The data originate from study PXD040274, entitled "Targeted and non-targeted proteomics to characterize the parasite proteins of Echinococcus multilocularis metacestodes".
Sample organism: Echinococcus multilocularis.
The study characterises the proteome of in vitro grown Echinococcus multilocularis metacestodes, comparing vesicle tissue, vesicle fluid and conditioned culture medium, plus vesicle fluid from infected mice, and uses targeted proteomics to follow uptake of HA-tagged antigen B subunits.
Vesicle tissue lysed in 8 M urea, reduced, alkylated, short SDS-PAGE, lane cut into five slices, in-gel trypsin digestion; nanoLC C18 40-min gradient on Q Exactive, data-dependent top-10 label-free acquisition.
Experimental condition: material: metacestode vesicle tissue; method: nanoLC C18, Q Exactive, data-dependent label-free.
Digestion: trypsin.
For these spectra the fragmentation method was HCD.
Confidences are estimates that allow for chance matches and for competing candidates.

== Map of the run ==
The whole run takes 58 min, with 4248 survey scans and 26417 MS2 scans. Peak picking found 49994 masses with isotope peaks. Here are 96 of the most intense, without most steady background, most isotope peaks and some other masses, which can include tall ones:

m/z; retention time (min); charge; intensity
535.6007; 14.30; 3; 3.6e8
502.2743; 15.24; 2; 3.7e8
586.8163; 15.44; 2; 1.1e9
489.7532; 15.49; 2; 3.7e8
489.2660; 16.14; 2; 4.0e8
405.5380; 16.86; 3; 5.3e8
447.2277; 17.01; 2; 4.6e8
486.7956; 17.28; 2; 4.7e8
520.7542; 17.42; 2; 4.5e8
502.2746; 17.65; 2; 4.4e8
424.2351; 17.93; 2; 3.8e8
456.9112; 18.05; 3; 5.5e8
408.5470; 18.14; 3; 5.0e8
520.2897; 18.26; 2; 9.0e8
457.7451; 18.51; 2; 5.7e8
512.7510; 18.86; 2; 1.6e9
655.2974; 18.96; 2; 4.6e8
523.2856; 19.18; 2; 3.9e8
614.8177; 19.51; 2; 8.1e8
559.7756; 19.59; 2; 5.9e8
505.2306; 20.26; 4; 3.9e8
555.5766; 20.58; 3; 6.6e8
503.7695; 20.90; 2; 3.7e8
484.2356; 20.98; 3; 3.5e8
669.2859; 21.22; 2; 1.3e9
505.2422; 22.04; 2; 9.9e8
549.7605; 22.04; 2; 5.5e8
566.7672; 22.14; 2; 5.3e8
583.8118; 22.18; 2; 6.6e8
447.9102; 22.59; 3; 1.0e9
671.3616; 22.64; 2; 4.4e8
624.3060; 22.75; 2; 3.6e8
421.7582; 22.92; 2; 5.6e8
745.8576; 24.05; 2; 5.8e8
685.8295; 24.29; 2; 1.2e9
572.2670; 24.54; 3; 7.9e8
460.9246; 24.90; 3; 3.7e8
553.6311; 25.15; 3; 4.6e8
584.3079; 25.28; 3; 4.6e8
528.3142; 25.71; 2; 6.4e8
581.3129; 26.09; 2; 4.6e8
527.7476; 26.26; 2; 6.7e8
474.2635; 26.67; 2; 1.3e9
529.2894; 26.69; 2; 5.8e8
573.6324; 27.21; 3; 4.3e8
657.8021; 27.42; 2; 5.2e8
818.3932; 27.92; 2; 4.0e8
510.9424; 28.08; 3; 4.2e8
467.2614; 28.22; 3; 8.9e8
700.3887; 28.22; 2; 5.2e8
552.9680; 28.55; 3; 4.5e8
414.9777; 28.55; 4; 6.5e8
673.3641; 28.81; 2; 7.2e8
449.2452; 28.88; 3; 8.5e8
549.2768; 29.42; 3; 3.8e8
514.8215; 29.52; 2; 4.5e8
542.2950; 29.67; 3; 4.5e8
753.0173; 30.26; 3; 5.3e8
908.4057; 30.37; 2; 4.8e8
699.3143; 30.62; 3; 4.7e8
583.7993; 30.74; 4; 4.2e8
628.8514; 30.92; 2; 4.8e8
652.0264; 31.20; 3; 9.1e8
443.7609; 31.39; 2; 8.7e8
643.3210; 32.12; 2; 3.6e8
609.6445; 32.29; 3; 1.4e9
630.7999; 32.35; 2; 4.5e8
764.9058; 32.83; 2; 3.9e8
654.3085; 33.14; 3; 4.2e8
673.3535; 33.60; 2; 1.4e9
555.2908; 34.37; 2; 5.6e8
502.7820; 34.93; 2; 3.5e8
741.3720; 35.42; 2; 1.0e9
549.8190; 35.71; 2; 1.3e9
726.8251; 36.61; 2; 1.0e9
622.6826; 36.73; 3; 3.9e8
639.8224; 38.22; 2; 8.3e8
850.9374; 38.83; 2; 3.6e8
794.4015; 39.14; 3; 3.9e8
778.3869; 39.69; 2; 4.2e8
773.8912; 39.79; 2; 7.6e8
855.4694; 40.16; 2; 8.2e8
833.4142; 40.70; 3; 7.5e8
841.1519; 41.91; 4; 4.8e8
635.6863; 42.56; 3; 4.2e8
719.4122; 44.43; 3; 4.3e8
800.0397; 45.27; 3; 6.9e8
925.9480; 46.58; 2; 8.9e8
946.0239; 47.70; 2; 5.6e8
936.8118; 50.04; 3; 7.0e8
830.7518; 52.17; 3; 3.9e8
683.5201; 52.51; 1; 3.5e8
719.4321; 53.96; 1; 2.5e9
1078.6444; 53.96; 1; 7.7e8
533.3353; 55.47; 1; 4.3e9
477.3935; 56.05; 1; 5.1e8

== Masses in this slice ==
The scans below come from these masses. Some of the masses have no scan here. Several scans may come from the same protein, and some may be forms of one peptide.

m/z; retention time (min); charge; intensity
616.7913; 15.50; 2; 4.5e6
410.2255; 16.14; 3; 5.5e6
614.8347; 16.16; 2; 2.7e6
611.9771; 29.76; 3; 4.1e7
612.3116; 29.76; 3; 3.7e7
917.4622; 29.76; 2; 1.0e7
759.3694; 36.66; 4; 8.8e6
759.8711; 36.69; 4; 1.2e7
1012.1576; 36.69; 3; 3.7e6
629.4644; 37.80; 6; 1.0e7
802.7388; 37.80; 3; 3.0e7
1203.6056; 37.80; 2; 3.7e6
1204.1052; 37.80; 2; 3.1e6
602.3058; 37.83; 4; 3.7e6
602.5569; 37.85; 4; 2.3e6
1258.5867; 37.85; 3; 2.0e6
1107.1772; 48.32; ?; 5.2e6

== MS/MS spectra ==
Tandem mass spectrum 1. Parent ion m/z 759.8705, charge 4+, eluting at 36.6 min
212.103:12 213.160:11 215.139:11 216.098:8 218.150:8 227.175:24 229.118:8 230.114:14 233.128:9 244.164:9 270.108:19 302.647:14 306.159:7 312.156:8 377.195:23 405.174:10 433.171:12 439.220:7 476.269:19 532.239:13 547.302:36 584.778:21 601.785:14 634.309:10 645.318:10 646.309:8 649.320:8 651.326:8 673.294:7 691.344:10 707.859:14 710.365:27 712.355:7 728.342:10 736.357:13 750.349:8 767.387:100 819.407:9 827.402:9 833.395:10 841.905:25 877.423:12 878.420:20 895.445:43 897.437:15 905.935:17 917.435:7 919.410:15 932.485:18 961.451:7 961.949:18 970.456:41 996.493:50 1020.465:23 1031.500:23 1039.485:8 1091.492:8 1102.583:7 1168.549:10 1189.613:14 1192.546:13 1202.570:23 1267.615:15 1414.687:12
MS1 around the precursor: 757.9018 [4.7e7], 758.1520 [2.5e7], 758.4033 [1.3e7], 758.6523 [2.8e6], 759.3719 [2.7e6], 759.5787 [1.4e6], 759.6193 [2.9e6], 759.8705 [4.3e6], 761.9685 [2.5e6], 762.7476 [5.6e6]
Fragment assignments: 306.159 y2+, 377.195 y3+, 476.269 y4+, 547.302 y5+, 710.365 y6+, 767.387 y7+, 895.445 y8+, 996.493 y9+, 827.402 b7+, 1031.500 b9+, 1168.549 b10+, 584.778 b10++, 1267.615 b11+, 634.309 b11++, 1414.687 b12+, 736.357 b13++, 841.905 b15++, 877.423 b16++, 905.935 b17++, 970.456 b18++, 878.420 y8-NH3+, 833.395 b15-NH3++, 961.451 b18-H2O++, 961.949 b18-NH3++, 216.098 a2+, 212.103 int(PN), 229.118 int(EV), 230.114 int(TQ)
Proposed peptide: QDDNRVVGFHVFGPNAGEVTQGYAVAMR isolated at M+2
Certainty: very strong

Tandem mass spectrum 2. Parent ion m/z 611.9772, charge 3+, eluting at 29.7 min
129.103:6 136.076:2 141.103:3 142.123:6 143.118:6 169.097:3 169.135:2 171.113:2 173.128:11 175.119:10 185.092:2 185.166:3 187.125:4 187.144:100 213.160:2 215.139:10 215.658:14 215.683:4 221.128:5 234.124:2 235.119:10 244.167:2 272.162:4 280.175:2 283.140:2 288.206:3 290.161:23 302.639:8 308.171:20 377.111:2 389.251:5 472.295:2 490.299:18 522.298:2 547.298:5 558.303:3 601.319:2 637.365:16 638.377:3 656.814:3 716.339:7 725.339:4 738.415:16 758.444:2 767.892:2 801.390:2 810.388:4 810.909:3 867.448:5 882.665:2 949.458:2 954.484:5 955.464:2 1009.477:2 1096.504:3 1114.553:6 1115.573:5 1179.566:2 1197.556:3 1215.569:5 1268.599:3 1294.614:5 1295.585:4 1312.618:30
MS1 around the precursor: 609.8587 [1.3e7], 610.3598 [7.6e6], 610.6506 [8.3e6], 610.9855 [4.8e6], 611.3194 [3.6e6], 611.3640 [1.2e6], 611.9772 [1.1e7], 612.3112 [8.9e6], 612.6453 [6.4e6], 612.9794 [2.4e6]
Fragment assignments: 175.119 y1+, 288.206 y2+, 389.251 y3+, 490.299 y4+, 637.365 y5+, 738.415 y6+, 867.448 y7+, 954.484 y8+, 1215.569 y10+, 1312.618 y11+, 656.814 y11++, 725.339 y12++, 810.388 y14++, 215.139 b2+, 272.162 b3+, 522.298 b5+, 1096.504 b10+, 1197.556 b11+, 472.295 y4-H2O+, 1294.614 y11-H2O+, 1295.585 y11-NH3+, 716.339 y12-H2O++, 801.390 y14-H2O++, 949.458 b9-H2O+, 187.144 a2+, 244.167 a3+, 143.118 int(IG-CO), 171.113 int(IG), 235.119 int(HP), 308.171 int(GIH), 377.111 int(C[Carbamidomethyl]SE)
Proposed peptide: TIGIHPTC[Carbamidomethyl]SETFTTLR
Certainty: very strong

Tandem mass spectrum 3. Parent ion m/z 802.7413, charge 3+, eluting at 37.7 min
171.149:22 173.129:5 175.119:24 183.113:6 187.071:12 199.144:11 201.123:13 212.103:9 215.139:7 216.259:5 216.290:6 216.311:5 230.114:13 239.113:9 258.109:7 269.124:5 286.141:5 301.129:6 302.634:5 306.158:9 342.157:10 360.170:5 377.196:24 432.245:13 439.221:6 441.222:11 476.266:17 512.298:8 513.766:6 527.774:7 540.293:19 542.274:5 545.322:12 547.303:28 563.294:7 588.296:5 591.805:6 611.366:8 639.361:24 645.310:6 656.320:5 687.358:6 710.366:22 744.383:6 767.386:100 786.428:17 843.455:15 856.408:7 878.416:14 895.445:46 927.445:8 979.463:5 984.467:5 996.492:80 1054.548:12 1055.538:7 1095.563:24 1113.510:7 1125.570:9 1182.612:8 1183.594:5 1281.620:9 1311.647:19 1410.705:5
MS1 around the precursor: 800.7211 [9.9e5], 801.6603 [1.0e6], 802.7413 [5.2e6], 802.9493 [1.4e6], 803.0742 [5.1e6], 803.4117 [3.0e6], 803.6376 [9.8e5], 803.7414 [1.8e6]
Fragment assignments: 175.119 y1+, 306.158 y2+, 377.196 y3+, 476.266 y4+, 547.303 y5+, 710.366 y6+, 767.386 y7+, 895.445 y8+, 996.492 y9+, 1095.563 y10+, 1281.620 y12+, 199.144 b2+, 540.293 b5+, 639.361 b6+, 786.428 b7+, 843.455 b8+, 1054.548 b10+, 527.774 b10++, 1125.570 b11+, 563.294 b11++, 1182.612 b12+, 591.805 b12++, 1311.647 b13+, 656.320 b13++, 1410.705 b14+, 360.170 y3-NH3+, 878.416 y8-NH3+, 979.463 y9-NH3+, 171.149 a2+, 512.298 a5+, 611.366 a6+, 173.129 int(VT-CO), 183.113 int(VT-H2O), 187.071 int(GE), 201.123 int(VT), 212.103 int(PN), 230.114 int(TQ), 258.109 int(AGE), 269.124 int(GPN), 286.141 int(GEV), 342.157 int(GFH), 441.222 int(VGFH)
Proposed peptide: VVGFHVFGPNAGEVTQGYAVAMR
Certainty: very strong

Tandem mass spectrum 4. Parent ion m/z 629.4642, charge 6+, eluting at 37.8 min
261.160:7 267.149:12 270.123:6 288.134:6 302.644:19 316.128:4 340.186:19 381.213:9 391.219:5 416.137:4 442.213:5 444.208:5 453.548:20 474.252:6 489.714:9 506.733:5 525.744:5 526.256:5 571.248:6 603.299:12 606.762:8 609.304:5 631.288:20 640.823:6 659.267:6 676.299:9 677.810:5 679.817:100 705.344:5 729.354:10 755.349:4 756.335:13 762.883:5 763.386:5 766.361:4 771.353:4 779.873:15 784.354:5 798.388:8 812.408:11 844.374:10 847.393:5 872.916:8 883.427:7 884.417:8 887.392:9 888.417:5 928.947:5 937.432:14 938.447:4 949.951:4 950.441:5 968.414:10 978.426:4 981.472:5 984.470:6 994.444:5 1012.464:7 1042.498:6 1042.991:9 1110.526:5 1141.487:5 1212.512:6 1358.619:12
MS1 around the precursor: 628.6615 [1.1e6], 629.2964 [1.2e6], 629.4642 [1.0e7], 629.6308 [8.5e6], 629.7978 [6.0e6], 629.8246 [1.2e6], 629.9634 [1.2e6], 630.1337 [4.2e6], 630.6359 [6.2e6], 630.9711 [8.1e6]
Fragment assignments: 381.213 y3+, 756.335 y6+, 968.414 y8+, 631.288 y10++, 1358.619 y11+, 679.817 y11++, 453.548 y11+++, 729.354 y12++, 779.873 y13++, 872.916 y14++, 937.432 y15++, 1042.498 y17++, 676.299 b6+, 844.374 b14++, 316.128 b3-H2O+, 659.267 b6-NH3+, 887.392 b8-NH3+, 771.353 b13-H2O++, 270.123 int(WT-H2O), 288.134 int(WT), 340.186 int(PLE), 391.219 int(PHR), 603.299 int(PHRPD), 1042.991 y17++ isotope
Proposed peptide: FGEDNIEVFHSHFQPLEWTVPHRPDNTC[Carbamidomethyl]YAK isolated at M+1
Certainty: strong

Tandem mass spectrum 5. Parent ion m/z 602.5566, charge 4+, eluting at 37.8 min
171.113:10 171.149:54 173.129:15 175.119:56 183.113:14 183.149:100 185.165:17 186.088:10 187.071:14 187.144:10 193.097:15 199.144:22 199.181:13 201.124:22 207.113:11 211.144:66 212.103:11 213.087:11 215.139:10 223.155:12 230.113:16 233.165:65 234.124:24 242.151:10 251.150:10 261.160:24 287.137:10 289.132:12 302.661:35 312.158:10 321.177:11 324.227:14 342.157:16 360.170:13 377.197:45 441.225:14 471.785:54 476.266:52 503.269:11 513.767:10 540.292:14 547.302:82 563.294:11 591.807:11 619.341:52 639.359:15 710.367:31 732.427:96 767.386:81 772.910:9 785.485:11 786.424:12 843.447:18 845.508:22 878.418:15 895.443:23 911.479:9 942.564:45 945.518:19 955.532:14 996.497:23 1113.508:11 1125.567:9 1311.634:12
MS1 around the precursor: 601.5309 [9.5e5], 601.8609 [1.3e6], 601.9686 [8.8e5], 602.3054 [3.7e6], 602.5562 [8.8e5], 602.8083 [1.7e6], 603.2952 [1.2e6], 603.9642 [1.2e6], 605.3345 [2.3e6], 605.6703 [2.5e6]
Fragment assignments: 175.119 y1+, 377.197 y3+, 476.266 y4+, 547.302 y5+, 710.367 y6+, 767.386 y7+, 895.443 y8+, 996.497 y9+, 199.144 b2+, 540.292 b5+, 639.359 b6+, 786.424 b7+, 843.447 b8+, 1125.567 b11+, 563.294 b11++, 591.807 b12++, 1311.634 b13+, 289.132 y2-NH3+, 360.170 y3-NH3+, 878.418 y8-NH3+, 171.149 a2+, 242.151 int(AVA), 287.137 int(TQG), 342.157 int(GFH), 441.225 int(VGFH)
Proposed peptide: VVGFHVFGPNAGEVTQGYAVAMR isolated at M+1
Certainty: very strong

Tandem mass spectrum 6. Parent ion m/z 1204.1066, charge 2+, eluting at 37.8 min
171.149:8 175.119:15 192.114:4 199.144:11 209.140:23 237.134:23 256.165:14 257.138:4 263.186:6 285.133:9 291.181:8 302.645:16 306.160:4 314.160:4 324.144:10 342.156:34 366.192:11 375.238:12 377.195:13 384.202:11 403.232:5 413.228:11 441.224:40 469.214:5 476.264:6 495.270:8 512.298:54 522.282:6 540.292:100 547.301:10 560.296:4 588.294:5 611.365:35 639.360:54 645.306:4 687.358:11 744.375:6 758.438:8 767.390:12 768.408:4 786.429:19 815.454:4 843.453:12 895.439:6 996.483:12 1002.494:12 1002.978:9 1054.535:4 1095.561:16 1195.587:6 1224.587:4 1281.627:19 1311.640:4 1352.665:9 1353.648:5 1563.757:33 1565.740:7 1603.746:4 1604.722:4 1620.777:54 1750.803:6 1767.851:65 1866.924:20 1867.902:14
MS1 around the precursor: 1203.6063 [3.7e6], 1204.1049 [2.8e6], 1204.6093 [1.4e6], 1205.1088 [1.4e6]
Fragment assignments: 175.119 y1+, 306.160 y2+, 377.195 y3+, 476.264 y4+, 547.301 y5+, 767.390 y7+, 895.439 y8+, 996.483 y9+, 1095.561 y10+, 1224.587 y11+, 1281.627 y12+, 1352.665 y13+, 1563.757 y15+, 1620.777 y16+, 1767.851 y17+, 1866.924 y18+, 1002.494 y19++, 199.144 b2+, 256.165 b3+, 403.232 b4+, 540.292 b5+, 639.360 b6+, 786.429 b7+, 843.453 b8+, 1054.535 b10+, 1311.640 b13+, 1603.746 y16-NH3+, 1750.803 y17-NH3+, 522.282 b5-H2O+, 768.408 b7-H2O+, 171.149 a2+, 375.238 a4+, 512.298 a5+, 611.365 a6+, 758.438 a7+, 815.454 a8+, 209.140 int(HV-CO), 237.134 int(HV), 257.138 int(FH-CO), 285.133 int(FH), 342.156 int(GFH), 384.202 int(FHV), 441.224 int(VGFH)
Proposed peptide: VVGFHVFGPNAGEVTQGYAVAMR isolated at M+1
Certainty: very strong

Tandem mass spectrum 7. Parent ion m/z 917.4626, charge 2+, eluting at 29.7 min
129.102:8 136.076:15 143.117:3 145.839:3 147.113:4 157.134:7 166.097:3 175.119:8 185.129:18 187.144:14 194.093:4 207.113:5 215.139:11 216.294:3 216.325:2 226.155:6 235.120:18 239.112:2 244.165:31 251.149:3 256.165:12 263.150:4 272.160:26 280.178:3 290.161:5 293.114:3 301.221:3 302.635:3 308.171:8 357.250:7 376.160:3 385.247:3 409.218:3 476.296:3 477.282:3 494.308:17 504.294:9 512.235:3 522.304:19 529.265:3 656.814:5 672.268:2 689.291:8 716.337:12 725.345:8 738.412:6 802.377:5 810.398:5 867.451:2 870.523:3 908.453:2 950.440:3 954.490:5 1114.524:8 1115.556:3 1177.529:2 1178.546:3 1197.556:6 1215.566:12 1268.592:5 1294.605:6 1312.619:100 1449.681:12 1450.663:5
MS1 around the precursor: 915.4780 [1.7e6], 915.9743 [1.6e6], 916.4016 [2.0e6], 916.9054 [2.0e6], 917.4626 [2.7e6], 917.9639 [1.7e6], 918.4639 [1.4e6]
Same neutral mass as scan 2, in a different charge state and at about the same time. Recurring here: scan 2's y6+, y7+, y8+, y10+, y11+, y11++, y12++ and y14++.
Fragment assignments: 175.119 y1+, 738.412 y6+, 867.451 y7+, 954.490 y8+, 1114.524 y9+, 1215.566 y10+, 1312.619 y11+, 656.814 y11++, 1449.681 y12+, 725.345 y12++, 810.398 y14++, 215.139 b2+, 272.160 b3+, 385.247 b4+, 522.304 b5+, 1197.556 b11+, 1294.605 y11-H2O+, 716.337 y12-H2O++, 504.294 b5-H2O+, 187.144 a2+, 244.165 a3+, 357.250 a4+, 494.308 a5+, 908.453 p-H2O++, 235.120 int(HP), 251.149 int(IH), 308.171 int(GIH)
Proposed peptide: TIGIHPTC[Carbamidomethyl]SETFTTLR
Certainty: very strong

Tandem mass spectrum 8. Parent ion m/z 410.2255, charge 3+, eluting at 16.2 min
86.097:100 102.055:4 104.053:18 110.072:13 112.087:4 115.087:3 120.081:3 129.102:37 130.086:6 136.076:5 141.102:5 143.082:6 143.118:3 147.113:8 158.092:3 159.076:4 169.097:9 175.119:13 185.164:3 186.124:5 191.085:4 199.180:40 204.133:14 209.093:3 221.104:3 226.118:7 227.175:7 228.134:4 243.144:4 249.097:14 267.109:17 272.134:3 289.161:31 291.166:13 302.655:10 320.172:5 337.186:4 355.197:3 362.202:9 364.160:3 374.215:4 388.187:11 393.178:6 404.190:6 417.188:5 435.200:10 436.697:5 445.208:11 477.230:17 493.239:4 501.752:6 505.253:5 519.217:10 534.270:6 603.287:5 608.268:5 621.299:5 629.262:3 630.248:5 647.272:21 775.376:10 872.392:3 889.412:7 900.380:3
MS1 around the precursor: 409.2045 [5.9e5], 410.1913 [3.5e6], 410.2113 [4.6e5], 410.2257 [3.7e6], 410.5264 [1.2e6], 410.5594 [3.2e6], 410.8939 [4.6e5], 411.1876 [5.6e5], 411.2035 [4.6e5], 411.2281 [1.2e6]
Fragment assignments: 175.119 y1+, 289.161 y2+, 404.190 y3+, 519.217 y4+, 647.272 y5+, 775.376 y6+, 388.187 y6++, 889.412 y7+, 445.208 y7++, 501.752 y8++, 227.175 b2+, 158.092 y1-NH3+, 272.134 y2-NH3+, 629.262 y5-H2O+, 630.248 y5-NH3+, 872.392 y7-NH3+, 436.697 y7-NH3++, 493.239 y8-NH3++, 199.180 a2+, 228.134 int(IN), 243.144 int(NK), 86.097 immonium L/I, 112.087 immonium R-NH3
Proposed peptide: LIINKQDDNR
Certainty: very strong
Probably co-isolated: EHPAVSMDASGK, charge 3, m/z 410.19; its peaks: 147.113 y1+, 204.133 y2+, 267.109 b2+, 291.166 y3+, 362.202 y4+, 364.160 b3+, 435.200 b4+, 477.230 y5+, 534.270 b5+, 608.268 y6+, 621.299 b6+

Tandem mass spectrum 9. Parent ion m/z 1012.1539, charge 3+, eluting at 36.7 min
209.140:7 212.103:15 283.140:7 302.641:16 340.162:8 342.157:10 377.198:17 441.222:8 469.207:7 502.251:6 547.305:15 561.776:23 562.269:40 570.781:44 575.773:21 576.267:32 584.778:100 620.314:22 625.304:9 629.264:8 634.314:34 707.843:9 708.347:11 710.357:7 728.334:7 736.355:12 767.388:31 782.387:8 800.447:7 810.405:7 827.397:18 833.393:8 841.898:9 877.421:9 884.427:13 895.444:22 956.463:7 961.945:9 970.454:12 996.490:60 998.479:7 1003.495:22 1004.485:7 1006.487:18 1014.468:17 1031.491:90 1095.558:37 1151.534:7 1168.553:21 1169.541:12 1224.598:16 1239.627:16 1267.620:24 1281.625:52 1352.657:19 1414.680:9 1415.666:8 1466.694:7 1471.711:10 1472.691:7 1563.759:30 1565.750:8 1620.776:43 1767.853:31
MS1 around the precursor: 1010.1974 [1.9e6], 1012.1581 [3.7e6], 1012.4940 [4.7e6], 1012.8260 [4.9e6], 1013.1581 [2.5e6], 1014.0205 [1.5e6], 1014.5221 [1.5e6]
Against scan 3, this peptide measures about 628.24 Da heavier. Recurring here: scan 3's y3+, y5+, y6+, y7+, y8+, y9+, y10+ and y12+. Moved by the same mass: scan 3's b2+ to 827.397 (b7+ here), b5+ to 1168.553 (b10+ here), b6+ to 1267.620 (b11+ here), b7+ to 1414.680 (b12+ here), b8+ to 1471.711 (b13+ here).
Fragment assignments: 377.198 y3+, 547.305 y5+, 710.357 y6+, 767.388 y7+, 895.444 y8+, 996.490 y9+, 1095.558 y10+, 1224.598 y11+, 1281.625 y12+, 1352.657 y13+, 1466.694 y14+, 1563.759 y15+, 782.387 y15++, 1620.776 y16+, 1767.853 y17+, 629.264 b5+, 728.334 b6+, 827.397 b7+, 884.427 b8+, 1031.491 b9+, 1168.553 b10+, 584.778 b10++, 1267.620 b11+, 634.314 b11++, 1414.680 b12+, 707.843 b12++, 1471.711 b13+, 736.355 b13++, 841.898 b15++, 877.421 b16++, 970.454 b18++, 1014.468 b9-NH3+, 1151.534 b10-NH3+, 575.773 b10-H2O++, 576.267 b10-NH3++, 625.304 b11-H2O++, 833.393 b15-NH3++, 961.945 b18-NH3++, 1003.495 a9+, 1239.627 a11+, 1006.487 p-NH3+++, 212.103 int(PN), 283.140 int(PNA), 340.162 int(GPNA), 342.157 int(GFH), 441.222 int(VGFH), 469.207 int(PNAGE), 708.347 b12++ isotope
Proposed peptide: QDDNRVVGFHVFGPNAGEVTQGYAVAMR
Certainty: very strong

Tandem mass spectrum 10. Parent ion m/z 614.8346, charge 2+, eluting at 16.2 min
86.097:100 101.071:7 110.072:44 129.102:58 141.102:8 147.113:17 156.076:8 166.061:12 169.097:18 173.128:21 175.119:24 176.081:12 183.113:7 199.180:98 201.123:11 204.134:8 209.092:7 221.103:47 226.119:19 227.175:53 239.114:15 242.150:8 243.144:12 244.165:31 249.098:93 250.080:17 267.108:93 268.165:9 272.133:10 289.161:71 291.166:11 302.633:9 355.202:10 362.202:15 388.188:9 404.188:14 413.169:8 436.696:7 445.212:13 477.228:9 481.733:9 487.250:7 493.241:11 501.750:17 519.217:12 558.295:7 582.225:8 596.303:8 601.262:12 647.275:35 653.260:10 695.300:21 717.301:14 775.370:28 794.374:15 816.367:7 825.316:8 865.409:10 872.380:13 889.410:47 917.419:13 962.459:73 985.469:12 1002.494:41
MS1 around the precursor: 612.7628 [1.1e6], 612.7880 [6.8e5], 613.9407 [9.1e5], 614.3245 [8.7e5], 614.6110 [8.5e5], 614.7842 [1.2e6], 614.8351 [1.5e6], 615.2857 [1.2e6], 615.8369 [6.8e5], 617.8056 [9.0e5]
The same neutral mass as scan 8, at another charge and at about the same time. Recurring here: scan 8's y3+, y4+, y5+, y6+, y6++, y7+, y7++ and y8++.
Fragment assignments: 175.119 y1+, 289.161 y2+, 404.188 y3+, 519.217 y4+, 647.275 y5+, 775.370 y6+, 388.188 y6++, 889.410 y7+, 445.212 y7++, 1002.494 y8+, 501.750 y8++, 558.295 y9++, 227.175 b2+, 272.133 y2-NH3+, 872.380 y7-NH3+, 436.696 y7-NH3++, 985.469 y8-NH3+, 493.241 y8-NH3++, 199.180 a2+, 243.144 int(NK), 86.097 immonium L/I, 101.071 immonium Q
Proposed peptide: LIINKQDDNR
Certainty: very strong
Probably co-isolated: EHPAVSMDASGK, charge 2, m/z 614.78; its peaks: 147.113 y1+, 204.134 y2+, 267.108 b2+, 291.166 y3+, 362.202 y4+, 477.228 y5+, 695.300 y7+, 794.374 y8+, 865.409 y9+, 962.459 y10+

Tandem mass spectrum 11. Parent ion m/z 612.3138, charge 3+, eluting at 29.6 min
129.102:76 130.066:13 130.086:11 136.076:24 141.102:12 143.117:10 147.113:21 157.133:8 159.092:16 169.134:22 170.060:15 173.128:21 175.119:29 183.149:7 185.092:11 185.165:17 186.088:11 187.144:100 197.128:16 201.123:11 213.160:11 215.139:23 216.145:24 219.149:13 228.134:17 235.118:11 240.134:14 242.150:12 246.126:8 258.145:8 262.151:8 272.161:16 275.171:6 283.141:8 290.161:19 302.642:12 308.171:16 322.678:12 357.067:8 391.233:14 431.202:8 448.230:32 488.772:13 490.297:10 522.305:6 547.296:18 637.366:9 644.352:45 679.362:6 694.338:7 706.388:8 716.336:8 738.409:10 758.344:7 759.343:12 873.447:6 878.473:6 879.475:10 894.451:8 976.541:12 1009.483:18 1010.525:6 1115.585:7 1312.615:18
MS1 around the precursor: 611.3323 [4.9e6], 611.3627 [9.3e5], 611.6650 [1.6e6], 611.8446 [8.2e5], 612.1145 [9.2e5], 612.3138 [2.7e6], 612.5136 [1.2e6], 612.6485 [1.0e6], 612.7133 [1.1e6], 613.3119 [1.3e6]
Fragment assignments: 175.119 y1+, 490.297 y4+, 637.366 y5+, 738.409 y6+, 1312.615 y11+, 215.139 b2+, 272.161 b3+, 522.305 b5+, 716.336 y12-H2O++, 197.128 b2-H2O+, 187.144 a2+, 308.171 int(GIH)
Proposed peptide: TIGIHPTC[Carbamidomethyl]SETFTTLR isolated at M+1
Certainty: strong

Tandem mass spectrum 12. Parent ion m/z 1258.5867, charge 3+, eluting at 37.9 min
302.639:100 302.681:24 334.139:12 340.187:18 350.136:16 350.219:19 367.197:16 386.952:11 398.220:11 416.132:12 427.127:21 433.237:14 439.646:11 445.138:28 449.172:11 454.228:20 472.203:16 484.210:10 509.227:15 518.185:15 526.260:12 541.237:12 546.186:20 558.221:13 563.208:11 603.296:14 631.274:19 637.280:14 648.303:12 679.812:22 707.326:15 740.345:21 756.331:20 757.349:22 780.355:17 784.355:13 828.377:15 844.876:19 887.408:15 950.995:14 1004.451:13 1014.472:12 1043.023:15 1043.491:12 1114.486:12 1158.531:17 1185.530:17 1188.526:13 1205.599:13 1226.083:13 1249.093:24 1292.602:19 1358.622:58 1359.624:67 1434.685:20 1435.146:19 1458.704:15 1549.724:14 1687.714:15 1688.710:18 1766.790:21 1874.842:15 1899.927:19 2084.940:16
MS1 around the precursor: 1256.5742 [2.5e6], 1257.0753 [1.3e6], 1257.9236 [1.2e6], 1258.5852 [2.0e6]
Fragment assignments: 541.237 y4+, 756.331 y6+, 1358.622 y11+, 679.812 y11++, 1249.093 y20++, 1292.602 y21++, 1434.685 y23++, 334.139 b3+, 449.172 b4+, 563.208 b5+, 1188.526 b10+, 780.355 b13++, 1688.710 b14+, 844.876 b14++, 1014.472 b17++, 546.186 b5-NH3+, 340.187 int(Q[Deamidated]PL), 472.203 int(EDNI), 509.227 int(FHSH), 603.296 int(PHRPD), 1359.624 y11+ isotope
Proposed peptide: FGEDNIEVFHSHFQ[Deamidated]PLEWTVPHRPDNTC[Carbamidomethyl]YAK isolated at M+2
Certainty: strong

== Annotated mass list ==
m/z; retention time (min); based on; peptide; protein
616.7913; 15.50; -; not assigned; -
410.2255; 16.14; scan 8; LIINKQDDNR; thioredoxin-disulfide reductase (NADPH) (A0A087W1F1)
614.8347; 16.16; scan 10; LIINKQDDNR; thioredoxin-disulfide reductase (NADPH) (A0A087W1F1)
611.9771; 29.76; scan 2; TIGIHPTC[Carbamidomethyl]SETFTTLR; thioredoxin-disulfide reductase (NADPH) (A0A087W1F1)
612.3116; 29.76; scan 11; TIGIHPTC[Carbamidomethyl]SETFTTLR isolated at M+1; thioredoxin-disulfide reductase (NADPH) (A0A087W1F1)
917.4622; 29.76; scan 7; TIGIHPTC[Carbamidomethyl]SETFTTLR; thioredoxin-disulfide reductase (NADPH) (A0A087W1F1)
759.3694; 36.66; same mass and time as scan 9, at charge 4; QDDNRVVGFHVFGPNAGEVTQGYAVAMR; thioredoxin-disulfide reductase (NADPH) (A0A087W1F1)
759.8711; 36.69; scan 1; QDDNRVVGFHVFGPNAGEVTQGYAVAMR isolated at M+2; thioredoxin-disulfide reductase (NADPH) (A0A087W1F1)
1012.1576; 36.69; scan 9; QDDNRVVGFHVFGPNAGEVTQGYAVAMR; thioredoxin-disulfide reductase (NADPH) (A0A087W1F1)
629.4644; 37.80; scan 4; FGEDNIEVFHSHFQPLEWTVPHRPDNTC[Carbamidomethyl]YAK isolated at M+1; thioredoxin-disulfide reductase (NADPH) (A0A087W1F1)
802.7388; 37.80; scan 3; VVGFHVFGPNAGEVTQGYAVAMR; thioredoxin-disulfide reductase (NADPH) (A0A087W1F1)
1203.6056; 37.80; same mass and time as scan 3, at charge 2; VVGFHVFGPNAGEVTQGYAVAMR; thioredoxin-disulfide reductase (NADPH) (A0A087W1F1)
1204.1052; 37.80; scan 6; VVGFHVFGPNAGEVTQGYAVAMR isolated at M+1; thioredoxin-disulfide reductase (NADPH) (A0A087W1F1)
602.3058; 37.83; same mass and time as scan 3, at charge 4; VVGFHVFGPNAGEVTQGYAVAMR; thioredoxin-disulfide reductase (NADPH) (A0A087W1F1)
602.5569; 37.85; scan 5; VVGFHVFGPNAGEVTQGYAVAMR isolated at M+1; thioredoxin-disulfide reductase (NADPH) (A0A087W1F1)
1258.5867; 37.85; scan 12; FGEDNIEVFHSHFQ[Deamidated]PLEWTVPHRPDNTC[Carbamidomethyl]YAK isolated at M+2; thioredoxin-disulfide reductase (NADPH) (A0A087W1F1)
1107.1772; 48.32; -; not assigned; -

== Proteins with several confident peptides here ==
- Scans 1, 2, 3, 4, 5, 6, 7, 8, 9, 10, 11 and 12: 5 peptides of thioredoxin-disulfide reductase (NADPH) (EmuJ_000222300, A0A087W1F1). These scans cover residues 455-518 and 529-544 of its 558 residues.